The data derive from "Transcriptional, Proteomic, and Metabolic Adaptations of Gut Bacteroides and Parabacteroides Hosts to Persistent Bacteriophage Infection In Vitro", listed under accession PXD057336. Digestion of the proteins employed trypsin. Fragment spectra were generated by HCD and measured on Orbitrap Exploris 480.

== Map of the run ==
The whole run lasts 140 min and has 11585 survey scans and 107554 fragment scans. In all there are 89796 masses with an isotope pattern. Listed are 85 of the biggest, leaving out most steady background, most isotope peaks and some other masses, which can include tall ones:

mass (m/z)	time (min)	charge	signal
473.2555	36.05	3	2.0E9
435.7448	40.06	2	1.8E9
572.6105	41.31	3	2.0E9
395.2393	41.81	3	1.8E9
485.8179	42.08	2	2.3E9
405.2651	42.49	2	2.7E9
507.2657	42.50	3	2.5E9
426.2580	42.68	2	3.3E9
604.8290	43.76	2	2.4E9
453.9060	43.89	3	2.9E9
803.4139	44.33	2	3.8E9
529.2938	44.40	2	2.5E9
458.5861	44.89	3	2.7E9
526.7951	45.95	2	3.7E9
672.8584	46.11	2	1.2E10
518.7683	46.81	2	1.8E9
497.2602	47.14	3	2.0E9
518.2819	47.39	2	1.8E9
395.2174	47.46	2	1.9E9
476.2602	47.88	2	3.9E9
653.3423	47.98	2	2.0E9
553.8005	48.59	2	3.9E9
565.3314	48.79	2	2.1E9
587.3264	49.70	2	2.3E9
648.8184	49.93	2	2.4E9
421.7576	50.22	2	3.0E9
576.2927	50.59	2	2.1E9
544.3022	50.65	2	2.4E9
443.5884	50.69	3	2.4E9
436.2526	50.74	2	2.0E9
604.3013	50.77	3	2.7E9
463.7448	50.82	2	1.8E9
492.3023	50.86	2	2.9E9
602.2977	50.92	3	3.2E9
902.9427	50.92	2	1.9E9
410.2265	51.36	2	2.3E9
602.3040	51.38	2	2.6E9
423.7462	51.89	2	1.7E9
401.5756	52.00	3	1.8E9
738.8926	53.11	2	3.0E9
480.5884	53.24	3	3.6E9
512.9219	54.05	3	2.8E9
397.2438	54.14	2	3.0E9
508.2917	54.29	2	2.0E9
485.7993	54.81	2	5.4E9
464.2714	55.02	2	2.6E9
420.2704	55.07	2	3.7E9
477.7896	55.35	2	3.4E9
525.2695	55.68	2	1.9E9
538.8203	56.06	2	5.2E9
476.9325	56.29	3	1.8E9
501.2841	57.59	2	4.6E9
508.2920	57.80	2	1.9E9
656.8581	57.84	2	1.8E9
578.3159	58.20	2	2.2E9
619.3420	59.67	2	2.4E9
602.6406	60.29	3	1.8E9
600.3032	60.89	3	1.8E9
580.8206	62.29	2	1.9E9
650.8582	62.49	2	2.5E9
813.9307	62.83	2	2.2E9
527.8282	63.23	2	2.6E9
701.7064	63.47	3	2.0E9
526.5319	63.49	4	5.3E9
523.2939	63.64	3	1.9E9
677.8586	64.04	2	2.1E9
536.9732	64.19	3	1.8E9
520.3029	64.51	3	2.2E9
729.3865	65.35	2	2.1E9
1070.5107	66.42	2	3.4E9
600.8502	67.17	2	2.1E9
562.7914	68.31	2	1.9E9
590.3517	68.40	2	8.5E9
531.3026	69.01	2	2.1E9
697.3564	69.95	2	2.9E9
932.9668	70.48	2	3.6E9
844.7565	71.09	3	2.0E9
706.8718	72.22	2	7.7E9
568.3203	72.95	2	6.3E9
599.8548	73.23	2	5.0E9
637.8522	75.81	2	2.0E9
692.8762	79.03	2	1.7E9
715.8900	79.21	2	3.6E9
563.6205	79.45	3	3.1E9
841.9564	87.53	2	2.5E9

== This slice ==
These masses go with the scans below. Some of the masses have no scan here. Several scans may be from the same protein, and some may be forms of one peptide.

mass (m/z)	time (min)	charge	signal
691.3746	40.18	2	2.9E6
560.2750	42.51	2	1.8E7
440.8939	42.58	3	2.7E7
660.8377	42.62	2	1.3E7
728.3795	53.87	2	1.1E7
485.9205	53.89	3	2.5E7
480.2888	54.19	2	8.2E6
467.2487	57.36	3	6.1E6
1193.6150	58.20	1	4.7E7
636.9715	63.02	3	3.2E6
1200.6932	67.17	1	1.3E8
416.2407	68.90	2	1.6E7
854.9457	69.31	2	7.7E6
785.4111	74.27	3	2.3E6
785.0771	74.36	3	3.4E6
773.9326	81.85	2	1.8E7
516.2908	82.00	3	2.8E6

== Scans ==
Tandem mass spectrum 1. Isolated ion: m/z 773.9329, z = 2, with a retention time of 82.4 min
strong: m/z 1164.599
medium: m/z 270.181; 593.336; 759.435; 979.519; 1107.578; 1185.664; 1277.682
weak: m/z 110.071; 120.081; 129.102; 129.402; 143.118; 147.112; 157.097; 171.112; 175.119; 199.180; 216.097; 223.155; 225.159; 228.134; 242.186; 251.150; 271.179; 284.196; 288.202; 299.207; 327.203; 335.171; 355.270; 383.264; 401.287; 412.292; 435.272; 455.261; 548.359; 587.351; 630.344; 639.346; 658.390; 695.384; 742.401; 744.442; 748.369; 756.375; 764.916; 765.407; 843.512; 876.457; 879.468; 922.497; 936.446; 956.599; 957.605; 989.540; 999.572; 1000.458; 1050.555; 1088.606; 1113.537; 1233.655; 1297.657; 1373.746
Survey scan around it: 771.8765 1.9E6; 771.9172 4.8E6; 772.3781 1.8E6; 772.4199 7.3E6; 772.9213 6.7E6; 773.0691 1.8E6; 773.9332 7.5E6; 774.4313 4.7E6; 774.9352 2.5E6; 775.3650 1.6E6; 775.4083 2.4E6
Proposed peptides:
1. VGIIGGAGYTAGELIR	high, 99%
From: N-acetyl-gamma-glutamyl-phosphate reductase (argC, A0A3E4KWX2, Bacteroides intestinalis)
Peak labels: a2 at 129.102 | int(GI-CO) at 143.118 | b2 at 157.097 | int(GI) at 171.112 | y1 at 175.119 | int(IGG) at 228.134 | a3 at 242.186 | b3 at 270.181 | y2-NH3 at 271.179 | int(GII) at 284.196 | y2 at 288.202 | a4 at 355.270 | b4 at 383.264 | y3 at 401.287 | y5 at 587.351 | y13-H2O++ at 630.344 | y13++ at 639.346 | y6 at 658.390 | y7-NH3 at 742.401 | y7 at 759.435 | y8 at 922.497 | y9 at 979.519 | y10 at 1050.555 | y11 at 1107.578 | y12 at 1164.599 | y13 at 1277.682 | y14-NH3 at 1373.746
Probable second peptide in the scan: SAGFPVIKDLMVDR, 2+, precursor 774.42. Ions: b3 at 216.097 | y6 at 748.369 | y7 at 876.457 | y8 at 989.540 | y9 at 1088.606 | y10 at 1185.664

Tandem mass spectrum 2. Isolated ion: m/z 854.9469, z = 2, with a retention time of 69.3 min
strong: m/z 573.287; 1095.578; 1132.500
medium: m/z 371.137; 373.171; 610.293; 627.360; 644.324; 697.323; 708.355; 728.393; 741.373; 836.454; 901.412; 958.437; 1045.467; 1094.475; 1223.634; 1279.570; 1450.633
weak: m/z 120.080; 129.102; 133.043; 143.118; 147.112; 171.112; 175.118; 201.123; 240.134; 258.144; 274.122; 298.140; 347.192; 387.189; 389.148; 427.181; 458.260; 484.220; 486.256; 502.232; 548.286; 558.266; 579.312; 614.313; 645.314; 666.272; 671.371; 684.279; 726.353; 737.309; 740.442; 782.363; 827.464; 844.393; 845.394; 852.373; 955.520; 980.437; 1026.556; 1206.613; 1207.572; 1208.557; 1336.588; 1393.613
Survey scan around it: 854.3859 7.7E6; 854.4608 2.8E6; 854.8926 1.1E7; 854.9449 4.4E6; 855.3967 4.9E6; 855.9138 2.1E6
Proposed peptides:
1. AVSDIQPEELPQNLR	high, 99%
From: Transcriptional regulator (EAJ06_17700, A0A4Q5HC23, Bacteroides intestinalis)
Peak labels: a2 at 143.118 | b2 at 171.112 | y1 at 175.118 | b3-H2O at 240.134 | b3 at 258.144 | b4 at 373.171 | a5 at 458.260 | b5 at 486.256 | b6 at 614.313 | y5 at 627.360 | y6 at 740.442 | y9 at 1095.578 | y10-NH3 at 1206.613 | y10 at 1223.634
Probable second peptide in the scan: GSLGGGFSSGGFSGGSFSR, 2+, precursor 854.39. Ions: y6 at 610.293 | y7 at 697.323 | y8 at 844.393 | y9 at 901.412 | y10 at 958.437 | y11 at 1045.467 | y12 at 1132.500 | y13 at 1279.570 | y14 at 1336.588 | y15 at 1393.613 | y16 at 1450.633

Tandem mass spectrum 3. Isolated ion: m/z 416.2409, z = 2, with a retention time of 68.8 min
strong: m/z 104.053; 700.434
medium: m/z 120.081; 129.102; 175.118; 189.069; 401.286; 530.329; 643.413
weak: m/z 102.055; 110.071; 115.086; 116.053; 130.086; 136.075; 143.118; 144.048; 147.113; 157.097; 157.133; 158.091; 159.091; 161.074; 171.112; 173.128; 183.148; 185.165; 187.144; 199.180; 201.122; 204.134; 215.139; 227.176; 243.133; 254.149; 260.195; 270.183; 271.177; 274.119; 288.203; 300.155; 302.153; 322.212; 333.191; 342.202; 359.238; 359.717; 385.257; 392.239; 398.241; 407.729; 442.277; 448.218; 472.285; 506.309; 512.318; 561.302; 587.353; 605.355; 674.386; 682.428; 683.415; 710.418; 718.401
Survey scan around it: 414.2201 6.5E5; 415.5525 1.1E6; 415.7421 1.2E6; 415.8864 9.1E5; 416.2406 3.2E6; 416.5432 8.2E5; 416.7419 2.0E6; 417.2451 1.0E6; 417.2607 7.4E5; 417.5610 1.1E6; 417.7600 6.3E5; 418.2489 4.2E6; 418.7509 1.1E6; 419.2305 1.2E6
Proposed peptides:
1. MGLEILR	high, 99%
From: dihydropteroate synthase (folP, A0AAQ0LK79, Bacteroides intestinalis)
Peak labels: imm. E at 102.055 | imm. M at 104.053 | int(GL-CO) at 143.118 | y1-NH3 at 158.091 | a2 at 161.074 | int(GL) at 171.112 | y1 at 175.118 | b2 at 189.069 | int(IL-CO) at 199.180 | int(LE-CO) at 215.139 | int(IL) at 227.176 | int(LE) at 243.133 | y2-NH3 at 271.177 | y2 at 288.203 | int(GLE) at 300.155 | b3 at 302.153 | y5++ at 322.212 | y3 at 401.286 | parent-NH3++ at 407.729 | y4-H2O at 512.318 | y4 at 530.329 | y5 at 643.413 | y6-H2O at 682.428 | y6 at 700.434

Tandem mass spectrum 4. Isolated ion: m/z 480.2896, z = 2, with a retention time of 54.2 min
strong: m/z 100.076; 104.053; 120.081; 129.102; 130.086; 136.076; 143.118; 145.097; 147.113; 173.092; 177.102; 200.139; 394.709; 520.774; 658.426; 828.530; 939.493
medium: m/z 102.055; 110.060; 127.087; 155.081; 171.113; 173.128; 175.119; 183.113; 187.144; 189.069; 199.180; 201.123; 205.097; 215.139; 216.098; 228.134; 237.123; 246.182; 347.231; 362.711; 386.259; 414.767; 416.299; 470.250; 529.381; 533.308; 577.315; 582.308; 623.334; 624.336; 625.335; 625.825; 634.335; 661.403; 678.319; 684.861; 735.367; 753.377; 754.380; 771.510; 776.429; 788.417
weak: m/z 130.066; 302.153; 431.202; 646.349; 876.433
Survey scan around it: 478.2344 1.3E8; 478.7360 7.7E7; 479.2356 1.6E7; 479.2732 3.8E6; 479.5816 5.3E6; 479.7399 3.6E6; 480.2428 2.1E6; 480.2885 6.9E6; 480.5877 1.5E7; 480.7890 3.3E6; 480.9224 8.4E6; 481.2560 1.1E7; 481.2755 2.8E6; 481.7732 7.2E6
Relative to scan 3, this peptide measures about 128.10 Da heavier. Shared peaks include that scan's b2 and b3. Moved by the same mass, divided by the ion's charge: that scan's y2 to 416.299 (y3 here), y3 to 529.381 (y4 here), y4 to 658.426 (y5 here), y5 to 771.510 (y6 here), y5++ to 386.259 (y6++ here).
Proposed peptides:
1. MGLEILRK	high, 99%
From: dihydropteroate synthase (folP, A0AAQ0LK79, Bacteroides intestinalis)
Peak labels: imm. E at 102.055 | imm. M at 104.053 | y1-H2O at 129.102 | y1-NH3 at 130.086 | y1 at 147.113 | b2 at 189.069 | b3 at 302.153 | y6++ at 386.259 | y7++ at 414.767 | y3 at 416.299 | b4 at 431.202 | y4 at 529.381 | y5 at 658.426 | y6 at 771.510 | y7 at 828.530
Probable second peptide in the scan: ATNLTYDKWTVK, 3+, precursor 480.59. Ions: b2 at 173.092 | y2 at 246.182 | y3 at 347.231 | y4 at 533.308 | y5 at 661.403 | y6 at 776.429 | y7 at 939.493

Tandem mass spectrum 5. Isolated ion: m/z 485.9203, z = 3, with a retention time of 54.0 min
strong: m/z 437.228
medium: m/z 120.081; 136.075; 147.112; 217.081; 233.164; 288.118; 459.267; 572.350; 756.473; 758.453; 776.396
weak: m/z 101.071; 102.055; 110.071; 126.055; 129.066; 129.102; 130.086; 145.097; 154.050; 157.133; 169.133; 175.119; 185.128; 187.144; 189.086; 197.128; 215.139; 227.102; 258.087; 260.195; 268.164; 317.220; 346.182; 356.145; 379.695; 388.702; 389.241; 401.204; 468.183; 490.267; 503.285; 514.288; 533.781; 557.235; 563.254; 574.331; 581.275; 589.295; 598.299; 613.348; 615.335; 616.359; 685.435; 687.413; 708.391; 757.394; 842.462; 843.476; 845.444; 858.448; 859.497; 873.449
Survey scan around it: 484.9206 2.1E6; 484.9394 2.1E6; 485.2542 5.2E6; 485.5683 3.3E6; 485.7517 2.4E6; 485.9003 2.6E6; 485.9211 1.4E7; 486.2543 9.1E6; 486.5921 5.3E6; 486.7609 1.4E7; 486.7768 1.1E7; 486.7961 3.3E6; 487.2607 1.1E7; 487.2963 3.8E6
Proposed peptides:
1. FIESHNIPEELK	high, 99%
From: N-acetyl-gamma-glutamyl-phosphate reductase (argC, A0A3E4KWX2, Bacteroides intestinalis)
Peak labels: imm. E at 102.055 | imm. H at 110.071 | imm. F at 120.081 | y1-H2O at 129.102 | y1-NH3 at 130.086 | y1 at 147.112 | a2 at 233.164 | y2 at 260.195 | y3 at 389.241 | y8++ at 490.267 | y9++ at 533.781 | y10-H2O++ at 589.295 | y10++ at 598.299 | y5 at 615.335 | y7 at 842.462
Probable second peptide in the scan: ITALALQSR, 2+, precursor 486.80. Ions: y1 at 175.119 | b2 at 215.139 | y5 at 574.331 | y6 at 687.413 | y7 at 758.453 | y8 at 859.497

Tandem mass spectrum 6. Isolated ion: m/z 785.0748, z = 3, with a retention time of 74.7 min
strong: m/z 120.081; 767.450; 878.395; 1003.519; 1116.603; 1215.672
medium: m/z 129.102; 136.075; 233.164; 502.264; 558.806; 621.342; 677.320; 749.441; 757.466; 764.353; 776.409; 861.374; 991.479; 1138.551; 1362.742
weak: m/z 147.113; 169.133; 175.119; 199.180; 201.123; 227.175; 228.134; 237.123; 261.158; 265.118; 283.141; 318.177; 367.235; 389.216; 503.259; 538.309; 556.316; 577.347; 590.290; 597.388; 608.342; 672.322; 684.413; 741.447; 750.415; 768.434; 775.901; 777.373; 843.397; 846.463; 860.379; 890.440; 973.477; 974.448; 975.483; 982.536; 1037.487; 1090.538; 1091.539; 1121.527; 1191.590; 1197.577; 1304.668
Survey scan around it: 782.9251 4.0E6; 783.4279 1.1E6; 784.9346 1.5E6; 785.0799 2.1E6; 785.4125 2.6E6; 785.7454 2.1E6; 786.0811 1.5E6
Proposed peptides:
1. LLVNHPEAEIVFINSSSNAGNK	high, 99%
From: N-acetyl-gamma-glutamyl-phosphate reductase (argC, A0A3E4KWX2, Bacteroides intestinalis)
Peak labels: imm. F at 120.081 | y1-H2O at 129.102 | y1 at 147.113 | a2 at 199.180 | b2 at 227.175 | int(IN) at 228.134 | y2 at 261.158 | y3 at 318.177 | y4 at 389.216 | b9++ at 502.264 | y5 at 503.259 | b10++ at 558.806 | b5 at 577.347 | y6 at 590.290 | b11++ at 608.342 | y7 at 677.320 | y8 at 764.353 | y15++ at 775.901 | y9-H2O at 860.379 | y9-NH3 at 861.374 | y9 at 878.395 | y10-H2O at 973.477 | y10-NH3 at 974.448 | y10 at 991.479 | b9 at 1003.519 | b10 at 1116.603 | y11-NH3 at 1121.527 | y11 at 1138.551 | b11 at 1215.672 | b12 at 1362.742

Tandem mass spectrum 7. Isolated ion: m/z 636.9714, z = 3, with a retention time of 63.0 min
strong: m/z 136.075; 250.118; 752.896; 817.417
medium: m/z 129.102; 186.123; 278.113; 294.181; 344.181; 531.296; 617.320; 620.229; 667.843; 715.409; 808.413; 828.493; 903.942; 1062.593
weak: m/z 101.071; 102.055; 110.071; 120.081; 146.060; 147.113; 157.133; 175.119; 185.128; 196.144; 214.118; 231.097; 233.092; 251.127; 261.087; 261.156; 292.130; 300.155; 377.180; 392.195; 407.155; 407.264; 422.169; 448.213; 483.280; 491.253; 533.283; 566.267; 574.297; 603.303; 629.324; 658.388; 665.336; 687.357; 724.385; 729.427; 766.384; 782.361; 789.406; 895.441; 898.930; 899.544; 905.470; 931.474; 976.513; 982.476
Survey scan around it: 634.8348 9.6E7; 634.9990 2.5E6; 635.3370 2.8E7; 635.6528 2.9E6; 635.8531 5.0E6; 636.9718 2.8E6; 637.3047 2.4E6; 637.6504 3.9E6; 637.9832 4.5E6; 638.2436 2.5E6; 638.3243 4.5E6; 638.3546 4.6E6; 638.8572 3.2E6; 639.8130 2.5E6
Proposed peptides:
1. IADFLHC(+57.02)SAQTVYNNR	fairly high, 90%
From: Transcriptional regulator (EAJ06_17700, A0A4Q5HC23, Bacteroides intestinalis)
Peak labels: imm. Q at 101.071 | imm. H at 110.071 | imm. F at 120.081 | imm. Y at 136.075 | a2 at 157.133 | y1 at 175.119 | b2 at 185.128 | b3 at 300.155 | y4 at 566.267 | y5 at 665.336 | y6 at 766.384

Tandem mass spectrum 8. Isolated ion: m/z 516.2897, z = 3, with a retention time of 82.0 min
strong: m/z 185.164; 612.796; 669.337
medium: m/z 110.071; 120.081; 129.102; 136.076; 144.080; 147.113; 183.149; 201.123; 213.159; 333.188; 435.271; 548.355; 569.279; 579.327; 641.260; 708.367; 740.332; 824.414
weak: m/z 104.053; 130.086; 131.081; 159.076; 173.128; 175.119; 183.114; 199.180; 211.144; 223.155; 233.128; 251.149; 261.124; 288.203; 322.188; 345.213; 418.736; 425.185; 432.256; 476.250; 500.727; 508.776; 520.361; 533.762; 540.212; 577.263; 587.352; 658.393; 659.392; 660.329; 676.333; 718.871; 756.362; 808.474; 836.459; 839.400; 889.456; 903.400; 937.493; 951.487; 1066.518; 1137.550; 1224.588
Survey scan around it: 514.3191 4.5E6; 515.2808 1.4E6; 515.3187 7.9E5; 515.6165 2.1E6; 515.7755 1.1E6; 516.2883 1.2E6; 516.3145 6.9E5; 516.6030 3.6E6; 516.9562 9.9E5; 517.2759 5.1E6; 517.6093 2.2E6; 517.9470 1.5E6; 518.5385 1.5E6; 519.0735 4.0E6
Same neutral mass as scan 1, in a different charge state and at about the same time. Shared peaks include scan 1's y1, y2, y5 and y6.
Proposed peptides:
1. VGIIGGAGYTAGELIR	fairly high, 90%
From: N-acetyl-gamma-glutamyl-phosphate reductase (argC, A0A3E4KWX2, Bacteroides intestinalis)
Peak labels: a2 at 129.102 | imm. Y at 136.076 | y1 at 175.119 | y2 at 288.203 | y5 at 587.352 | y6 at 658.393
Probable second peptide in the scan: HLALLPYVTDMM(+15.99)K, 3+, precursor 516.60. Ions: y1 at 147.113 | b2 at 251.149 | b3 at 322.188 | y3 at 425.185 | b4 at 435.271 | y4 at 540.212 | b5 at 548.355 | y5 at 641.260 | y6 at 740.332 | b7 at 808.474 | y7 at 903.400

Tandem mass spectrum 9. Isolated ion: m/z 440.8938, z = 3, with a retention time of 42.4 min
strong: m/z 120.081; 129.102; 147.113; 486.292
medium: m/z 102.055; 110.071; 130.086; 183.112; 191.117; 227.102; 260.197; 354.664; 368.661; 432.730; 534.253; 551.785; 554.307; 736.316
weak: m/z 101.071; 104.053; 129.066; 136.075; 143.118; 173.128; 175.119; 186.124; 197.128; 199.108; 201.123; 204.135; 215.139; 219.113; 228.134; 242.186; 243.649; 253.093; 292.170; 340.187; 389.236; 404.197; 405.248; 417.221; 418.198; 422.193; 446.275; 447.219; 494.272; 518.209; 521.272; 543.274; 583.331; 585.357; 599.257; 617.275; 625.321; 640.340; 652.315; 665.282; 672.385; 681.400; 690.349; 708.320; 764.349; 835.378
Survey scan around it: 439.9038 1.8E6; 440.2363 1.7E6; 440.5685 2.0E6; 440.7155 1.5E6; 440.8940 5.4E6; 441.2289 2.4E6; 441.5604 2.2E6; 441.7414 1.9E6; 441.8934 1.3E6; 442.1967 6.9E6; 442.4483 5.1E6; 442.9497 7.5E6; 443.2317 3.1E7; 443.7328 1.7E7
Proposed peptides:
1. AFDHQHVPEIK	high, 99%
From: N-acetyl-gamma-glutamyl-phosphate reductase (argC, A0A3E4KWX2, Bacteroides intestinalis)
Peak labels: imm. Q at 101.071 | imm. E at 102.055 | imm. H at 110.071 | imm. F at 120.081 | y1-H2O at 129.102 | y1-NH3 at 130.086 | y1 at 147.113 | a2 at 191.117 | int(VP) at 197.128 | int(PE-CO) at 199.108 | b2 at 219.113 | int(PE) at 227.102 | y2-H2O at 242.186 | y4++ at 243.649 | int(DH) at 253.093 | y2 at 260.197 | int(PEI) at 340.187 | b6++ at 368.661 | y3 at 389.236 | b7++ at 418.198 | y4 at 486.292 | y8++ at 494.272 | int(DHQH) at 518.209 | y9-NH3++ at 543.274 | y9++ at 551.785 | y5 at 585.357 | b5 at 599.257 | y10++ at 625.321 | a6 at 708.320 | b6 at 736.316 | b7 at 835.378

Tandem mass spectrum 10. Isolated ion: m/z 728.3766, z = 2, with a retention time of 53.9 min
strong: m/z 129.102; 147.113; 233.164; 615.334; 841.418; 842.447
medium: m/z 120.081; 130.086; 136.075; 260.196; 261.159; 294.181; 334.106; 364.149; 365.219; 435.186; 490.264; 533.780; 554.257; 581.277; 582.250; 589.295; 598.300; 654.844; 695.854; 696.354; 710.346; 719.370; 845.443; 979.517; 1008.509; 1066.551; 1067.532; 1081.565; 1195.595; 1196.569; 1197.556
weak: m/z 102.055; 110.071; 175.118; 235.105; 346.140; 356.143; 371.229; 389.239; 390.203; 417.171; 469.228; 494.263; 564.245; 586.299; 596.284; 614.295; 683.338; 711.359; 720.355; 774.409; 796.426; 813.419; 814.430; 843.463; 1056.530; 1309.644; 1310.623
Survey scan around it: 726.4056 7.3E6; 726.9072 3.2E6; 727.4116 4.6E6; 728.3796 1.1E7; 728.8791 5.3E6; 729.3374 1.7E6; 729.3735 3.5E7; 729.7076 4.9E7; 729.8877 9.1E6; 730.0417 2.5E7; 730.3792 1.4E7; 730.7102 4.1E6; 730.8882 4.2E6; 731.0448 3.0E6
Same neutral mass as scan 5, in a different charge state and at about the same time. Shared peaks include that scan's y1, y2, y3, y5, y8++, y9++ and y10++.
Proposed peptides:
1. FIESHNIPEELK	high, 99%
From: N-acetyl-gamma-glutamyl-phosphate reductase (argC, A0A3E4KWX2, Bacteroides intestinalis)
Peak labels: imm. E at 102.055 | imm. H at 110.071 | imm. F at 120.081 | y1-H2O at 129.102 | y1-NH3 at 130.086 | y1 at 147.113 | a2 at 233.164 | y2 at 260.196 | b2 at 261.159 | int(PEE) at 356.143 | y3-H2O at 371.229 | y3 at 389.239 | b3 at 390.203 | int(IPEE) at 469.228 | y8++ at 490.264 | y9++ at 533.780 | a5 at 586.299 | y10-H2O++ at 589.295 | b5-H2O at 596.284 | y10++ at 598.300 | b5 at 614.295 | y5 at 615.334 | y11++ at 654.844 | parent-H2O++ at 719.370 | a7 at 813.419 | b7 at 841.418 | y8 at 979.517 | y9 at 1066.551 | y10 at 1195.595 | b10 at 1196.569 | b11 at 1309.644

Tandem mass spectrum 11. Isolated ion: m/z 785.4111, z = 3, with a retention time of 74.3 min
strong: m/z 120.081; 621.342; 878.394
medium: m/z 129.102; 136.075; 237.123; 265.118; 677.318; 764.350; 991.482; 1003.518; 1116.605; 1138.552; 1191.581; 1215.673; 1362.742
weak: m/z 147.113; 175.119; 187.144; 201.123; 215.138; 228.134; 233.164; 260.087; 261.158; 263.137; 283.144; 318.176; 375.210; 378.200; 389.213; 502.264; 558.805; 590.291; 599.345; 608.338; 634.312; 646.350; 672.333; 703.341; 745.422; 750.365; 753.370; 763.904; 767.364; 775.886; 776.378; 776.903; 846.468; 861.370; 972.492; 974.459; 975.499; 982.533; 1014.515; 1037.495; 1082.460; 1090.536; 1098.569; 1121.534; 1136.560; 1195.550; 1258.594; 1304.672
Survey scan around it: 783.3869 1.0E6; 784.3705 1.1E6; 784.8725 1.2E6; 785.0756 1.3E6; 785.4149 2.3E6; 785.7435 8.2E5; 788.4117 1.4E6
Proposed peptides:
1. LLVNHPEAEIVFINSSSNAGNK as its M+1 isotope	high, 99%
From: N-acetyl-gamma-glutamyl-phosphate reductase (argC, A0A3E4KWX2, Bacteroides intestinalis)
Peak labels: imm. F at 120.081 | y1-H2O at 129.102 | y1 at 147.113 | int(IN) at 228.134 | y2 at 261.158 | y3 at 318.176 | y4 at 389.213 | b9++ at 502.264 | b10++ at 558.805 | y6 at 590.291 | b11++ at 608.338 | y7 at 677.318 | y8 at 764.350 | y15++ at 775.886 | y9-NH3 at 861.370 | y9 at 878.394 | y10-NH3 at 974.459 | y10 at 991.482 | b9 at 1003.518 | b10 at 1116.605 | y11-NH3 at 1121.534 | y11 at 1138.552 | b11 at 1215.673 | b12 at 1362.742

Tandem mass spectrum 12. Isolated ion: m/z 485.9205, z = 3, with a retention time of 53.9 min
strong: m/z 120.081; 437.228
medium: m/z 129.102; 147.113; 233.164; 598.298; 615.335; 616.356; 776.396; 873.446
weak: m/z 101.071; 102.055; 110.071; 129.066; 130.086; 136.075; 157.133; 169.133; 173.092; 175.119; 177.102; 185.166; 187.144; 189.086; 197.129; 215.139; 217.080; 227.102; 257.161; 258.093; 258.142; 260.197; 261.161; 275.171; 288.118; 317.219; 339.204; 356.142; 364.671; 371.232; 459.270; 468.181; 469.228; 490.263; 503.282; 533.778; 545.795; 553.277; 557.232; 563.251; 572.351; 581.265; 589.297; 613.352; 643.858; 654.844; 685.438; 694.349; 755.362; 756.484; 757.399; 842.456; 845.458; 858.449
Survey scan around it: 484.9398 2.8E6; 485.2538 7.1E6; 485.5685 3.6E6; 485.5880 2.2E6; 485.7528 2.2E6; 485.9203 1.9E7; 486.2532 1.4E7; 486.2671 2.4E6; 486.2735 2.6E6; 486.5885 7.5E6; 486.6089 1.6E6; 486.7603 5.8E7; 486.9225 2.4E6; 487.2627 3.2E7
The same precursor as scan 5 and at about the same time. Shared peaks include that scan's y1, y2, y5, y7, y8++, y9++ and y10++.
Proposed peptides:
1. FIESHNIPEELK	high, 99%
From: N-acetyl-gamma-glutamyl-phosphate reductase (argC, A0A3E4KWX2, Bacteroides intestinalis)
Peak labels: imm. E at 102.055 | imm. H at 110.071 | imm. F at 120.081 | y1-H2O at 129.102 | y1-NH3 at 130.086 | y1 at 147.113 | int(ES-CO) at 189.086 | int(ES) at 217.080 | int(PE) at 227.102 | a2 at 233.164 | y2 at 260.197 | b2 at 261.161 | int(PEE) at 356.142 | b6++ at 364.671 | y3-H2O at 371.232 | int(ESHN) at 468.181 | int(IPEE) at 469.228 | y8++ at 490.263 | y9++ at 533.778 | y10-H2O++ at 589.297 | y10++ at 598.298 | y5 at 615.335 | y11++ at 654.844 | y7 at 842.456
Probable second peptide in the scan: VPC(+57.02)IADGIK, 2+, precursor 486.76. Ions: b2 at 197.129 | y3 at 317.219 | y5 at 503.282 | y7 at 776.396 | y8 at 873.446

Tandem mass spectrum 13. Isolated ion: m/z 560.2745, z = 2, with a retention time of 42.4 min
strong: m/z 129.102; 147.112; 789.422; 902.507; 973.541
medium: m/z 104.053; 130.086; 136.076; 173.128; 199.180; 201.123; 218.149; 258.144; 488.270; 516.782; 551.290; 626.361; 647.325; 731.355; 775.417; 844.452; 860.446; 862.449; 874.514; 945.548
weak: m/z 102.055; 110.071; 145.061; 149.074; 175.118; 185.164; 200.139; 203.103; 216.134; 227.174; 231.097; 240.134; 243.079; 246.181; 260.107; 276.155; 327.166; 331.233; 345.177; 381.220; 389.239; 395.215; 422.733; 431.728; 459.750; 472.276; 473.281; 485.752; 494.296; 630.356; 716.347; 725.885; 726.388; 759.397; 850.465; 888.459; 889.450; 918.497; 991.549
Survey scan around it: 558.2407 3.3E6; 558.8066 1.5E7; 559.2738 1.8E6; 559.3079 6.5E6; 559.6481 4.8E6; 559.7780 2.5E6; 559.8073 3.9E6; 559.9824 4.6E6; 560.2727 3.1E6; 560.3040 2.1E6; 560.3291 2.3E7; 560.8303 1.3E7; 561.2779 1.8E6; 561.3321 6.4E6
Proposed peptides:
1. MQTEAEIAAR	fairly high, 85%
2. QMTQDNLAAK	very low, 5%
The evidence is split between these peptides.
From: dihydropteroate synthase (folP, A0AAQ0LK79, Bacteroides intestinalis)
Peak labels, taking the likeliest candidate: imm. E at 102.055 | imm. M at 104.053 | y1 at 175.118 | b2-NH3 at 243.079 | b2 at 260.107 | y9-H2O++ at 485.752 | y6 at 630.356 | y7 at 759.397 | y8 at 860.446
Probable second peptide in the scan: IRQVEYLAK, 2+, precursor 560.33. Ions: y1 at 147.112 | y2 at 218.149 | y3 at 331.233 | y4 at 494.296 | b5 at 626.361 | b6 at 789.422 | y7 at 850.465 | b7 at 902.507 | b8 at 973.541

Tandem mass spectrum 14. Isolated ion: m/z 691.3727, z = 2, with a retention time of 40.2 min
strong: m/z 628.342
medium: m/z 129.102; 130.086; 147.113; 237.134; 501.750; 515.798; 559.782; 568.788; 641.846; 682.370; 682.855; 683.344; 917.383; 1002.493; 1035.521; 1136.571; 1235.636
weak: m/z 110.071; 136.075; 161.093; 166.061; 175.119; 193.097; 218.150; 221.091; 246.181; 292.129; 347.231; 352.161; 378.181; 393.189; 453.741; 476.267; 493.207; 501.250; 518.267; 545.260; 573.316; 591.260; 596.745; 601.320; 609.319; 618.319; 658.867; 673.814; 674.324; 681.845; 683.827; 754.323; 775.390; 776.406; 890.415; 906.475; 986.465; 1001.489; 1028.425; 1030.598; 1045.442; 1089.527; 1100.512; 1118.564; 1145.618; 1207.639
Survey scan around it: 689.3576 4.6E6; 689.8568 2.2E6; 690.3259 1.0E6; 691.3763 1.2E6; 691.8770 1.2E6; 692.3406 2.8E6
Proposed peptides:
1. VHDVREAVETVK	high, 99%
From: dihydropteroate synthase (folP, A0AAQ0LK79, Bacteroides intestinalis)
Peak labels: imm. H at 110.071 | y1-H2O at 129.102 | y1-NH3 at 130.086 | y1 at 147.113 | b2 at 237.134 | y2 at 246.181 | y3 at 347.231 | b3 at 352.161 | b8++ at 453.741 | y4 at 476.267 | y9++ at 515.798 | b9++ at 518.267 | b10-H2O++ at 559.782 | b10++ at 568.788 | y10++ at 573.316 | b11-H2O++ at 609.319 | b11++ at 618.319 | y11++ at 641.846 | parent-H2O++ at 682.370 | parent-NH3++ at 682.855 | b8 at 906.475 | y9 at 1030.598 | b9 at 1035.521 | b10-H2O at 1118.564 | b10 at 1136.571 | y10 at 1145.618 | a11 at 1207.639 | b11 at 1235.636

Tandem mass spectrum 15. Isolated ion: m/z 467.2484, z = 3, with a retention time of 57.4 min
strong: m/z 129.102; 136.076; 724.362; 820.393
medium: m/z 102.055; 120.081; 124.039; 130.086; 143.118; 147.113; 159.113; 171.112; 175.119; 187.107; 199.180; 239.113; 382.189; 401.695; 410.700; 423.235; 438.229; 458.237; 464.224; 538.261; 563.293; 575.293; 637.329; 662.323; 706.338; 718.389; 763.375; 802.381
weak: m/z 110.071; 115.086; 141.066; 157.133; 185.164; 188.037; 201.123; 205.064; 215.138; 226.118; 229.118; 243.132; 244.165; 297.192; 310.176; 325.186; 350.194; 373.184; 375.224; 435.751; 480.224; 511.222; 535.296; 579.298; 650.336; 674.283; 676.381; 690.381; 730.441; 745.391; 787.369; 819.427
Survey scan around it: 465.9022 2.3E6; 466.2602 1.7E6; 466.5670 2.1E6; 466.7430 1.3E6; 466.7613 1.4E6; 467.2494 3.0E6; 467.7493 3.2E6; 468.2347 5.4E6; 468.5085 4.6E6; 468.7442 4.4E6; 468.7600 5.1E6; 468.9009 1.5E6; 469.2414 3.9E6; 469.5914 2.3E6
Proposed peptides:
1. THPGAVISVDTFR	high, 99%
From: dihydropteroate synthase (folP, A0AAQ0LK79, Bacteroides intestinalis)
Peak labels: imm. H at 110.071 | imm. F at 120.081 | y1 at 175.119 | int(PGA) at 226.118 | b2 at 239.113 | int(PGAV) at 325.186 | y3 at 423.235 | b5 at 464.224 | a6 at 535.296 | y4 at 538.261 | b6 at 563.293 | y5 at 637.329 | b7 at 676.381 | y6 at 724.362 | b8-H2O at 745.391 | y7-H2O at 819.427

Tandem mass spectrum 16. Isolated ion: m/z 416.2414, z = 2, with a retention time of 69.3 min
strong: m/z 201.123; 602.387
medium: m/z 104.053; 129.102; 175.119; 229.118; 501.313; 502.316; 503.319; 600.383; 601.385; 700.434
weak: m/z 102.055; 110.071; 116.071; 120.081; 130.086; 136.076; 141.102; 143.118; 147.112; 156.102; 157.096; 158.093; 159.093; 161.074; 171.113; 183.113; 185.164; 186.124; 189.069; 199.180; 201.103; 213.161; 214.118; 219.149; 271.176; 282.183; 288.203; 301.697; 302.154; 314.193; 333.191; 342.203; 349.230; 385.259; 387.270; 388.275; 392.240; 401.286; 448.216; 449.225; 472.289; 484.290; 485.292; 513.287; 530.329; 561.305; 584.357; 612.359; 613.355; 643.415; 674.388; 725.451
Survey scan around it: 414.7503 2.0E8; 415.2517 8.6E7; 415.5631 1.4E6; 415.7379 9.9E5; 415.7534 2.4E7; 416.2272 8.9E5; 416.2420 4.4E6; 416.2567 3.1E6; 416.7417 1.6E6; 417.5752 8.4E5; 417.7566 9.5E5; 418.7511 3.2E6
Same precursor as scan 3 and at about the same time. Shared peaks include that scan's b2, b3, y1, y2, y3, y4, y5 and y6.
Proposed peptides:
1. MGLEILR	high, 99%
From: dihydropteroate synthase (folP, A0AAQ0LK79, Bacteroides intestinalis)
Peak labels: imm. E at 102.055 | imm. M at 104.053 | y1-NH3 at 158.093 | a2 at 161.074 | y1 at 175.119 | b2 at 189.069 | y2-NH3 at 271.176 | y2 at 288.203 | b3 at 302.154 | y3 at 401.286 | y4 at 530.329 | y5 at 643.415 | y6 at 700.434

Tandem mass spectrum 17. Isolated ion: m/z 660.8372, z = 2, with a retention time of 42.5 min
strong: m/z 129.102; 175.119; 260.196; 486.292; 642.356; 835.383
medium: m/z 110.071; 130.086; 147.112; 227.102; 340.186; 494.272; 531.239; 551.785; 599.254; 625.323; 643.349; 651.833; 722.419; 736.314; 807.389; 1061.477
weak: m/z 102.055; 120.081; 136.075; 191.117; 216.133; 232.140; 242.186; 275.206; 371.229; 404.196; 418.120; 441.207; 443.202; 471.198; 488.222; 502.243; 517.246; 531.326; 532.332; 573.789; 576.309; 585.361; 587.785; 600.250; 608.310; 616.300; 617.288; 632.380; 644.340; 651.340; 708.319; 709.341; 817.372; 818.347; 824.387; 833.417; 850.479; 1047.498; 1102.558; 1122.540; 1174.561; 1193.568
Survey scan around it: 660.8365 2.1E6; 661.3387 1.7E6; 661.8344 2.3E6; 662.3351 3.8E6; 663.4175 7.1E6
The same neutral mass as scan 9, at another charge and at about the same time. Recurring here: scan 9's b7, y1, y2, y4, y5, y8++, y9++ and y10++.
Proposed peptides:
1. AFDHQHVPEIK	high, 99%
From: N-acetyl-gamma-glutamyl-phosphate reductase (argC, A0A3E4KWX2, Bacteroides intestinalis)
Peak labels: imm. E at 102.055 | imm. H at 110.071 | imm. F at 120.081 | y1-H2O at 129.102 | y1-NH3 at 130.086 | y1 at 147.112 | a2 at 191.117 | int(PE) at 227.102 | y2-H2O at 242.186 | y2 at 260.196 | int(PEI) at 340.186 | y3-H2O at 371.229 | a4 at 443.202 | b4 at 471.198 | y4 at 486.292 | y8++ at 494.272 | b9++ at 531.239 | y9++ at 551.785 | y5 at 585.361 | b10++ at 587.785 | b5 at 599.254 | y10++ at 625.323 | parent-H2O++ at 651.833 | a6 at 708.319 | y6 at 722.419 | b6 at 736.314 | a7 at 807.389 | b7-H2O at 817.372 | b7 at 835.383 | y7 at 850.479 | b9 at 1061.477 | y9 at 1102.558 | b10 at 1174.561

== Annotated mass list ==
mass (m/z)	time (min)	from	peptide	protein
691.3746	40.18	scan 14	VHDVREAVETVK	folP
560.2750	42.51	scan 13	MQTEAEIAAR	folP
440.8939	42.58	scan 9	AFDHQHVPEIK	argC
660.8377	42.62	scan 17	AFDHQHVPEIK	argC
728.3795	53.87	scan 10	FIESHNIPEELK	argC
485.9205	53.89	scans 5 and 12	FIESHNIPEELK	argC
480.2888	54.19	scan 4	MGLEILRK	folP
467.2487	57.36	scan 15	THPGAVISVDTFR	folP
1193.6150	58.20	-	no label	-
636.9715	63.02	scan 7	IADFLHC(+57.02)SAQTVYNNR	Transcriptional regulator (A0A4Q5HC23)
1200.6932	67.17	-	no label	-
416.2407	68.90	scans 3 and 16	MGLEILR	folP
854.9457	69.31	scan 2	AVSDIQPEELPQNLR	Transcriptional regulator (A0A4Q5HC23)
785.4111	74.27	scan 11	LLVNHPEAEIVFINSSSNAGNK as its M+1 isotope	argC
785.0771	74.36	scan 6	LLVNHPEAEIVFINSSSNAGNK	argC
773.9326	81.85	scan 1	VGIIGGAGYTAGELIR	argC
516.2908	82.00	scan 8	VGIIGGAGYTAGELIR	argC

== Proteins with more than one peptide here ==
- Scans 1, 5, 6, 8, 9, 10, 11, 12 and 17: 4 peptides of N-acetyl-gamma-glutamyl-phosphate reductase (argC, A0A3E4KWX2, Bacteroides intestinalis). These scans cover residues 4-41, 81-92 and 187-197 of its 322 residues.
- Scans 2 and 7: 2 peptides of Transcriptional regulator (EAJ06_17700, A0A4Q5HC23, Bacteroides intestinalis). These scans cover residues 133-147 and 530-545 of its 571 residues.
- Scans 3, 4, 13, 14, 15 and 16: 5 peptides of dihydropteroate synthase (folP, A0AAQ0LK79, Bacteroides intestinalis). These scans cover residues 40-49, 86-106 and 263-274 of its 288 residues.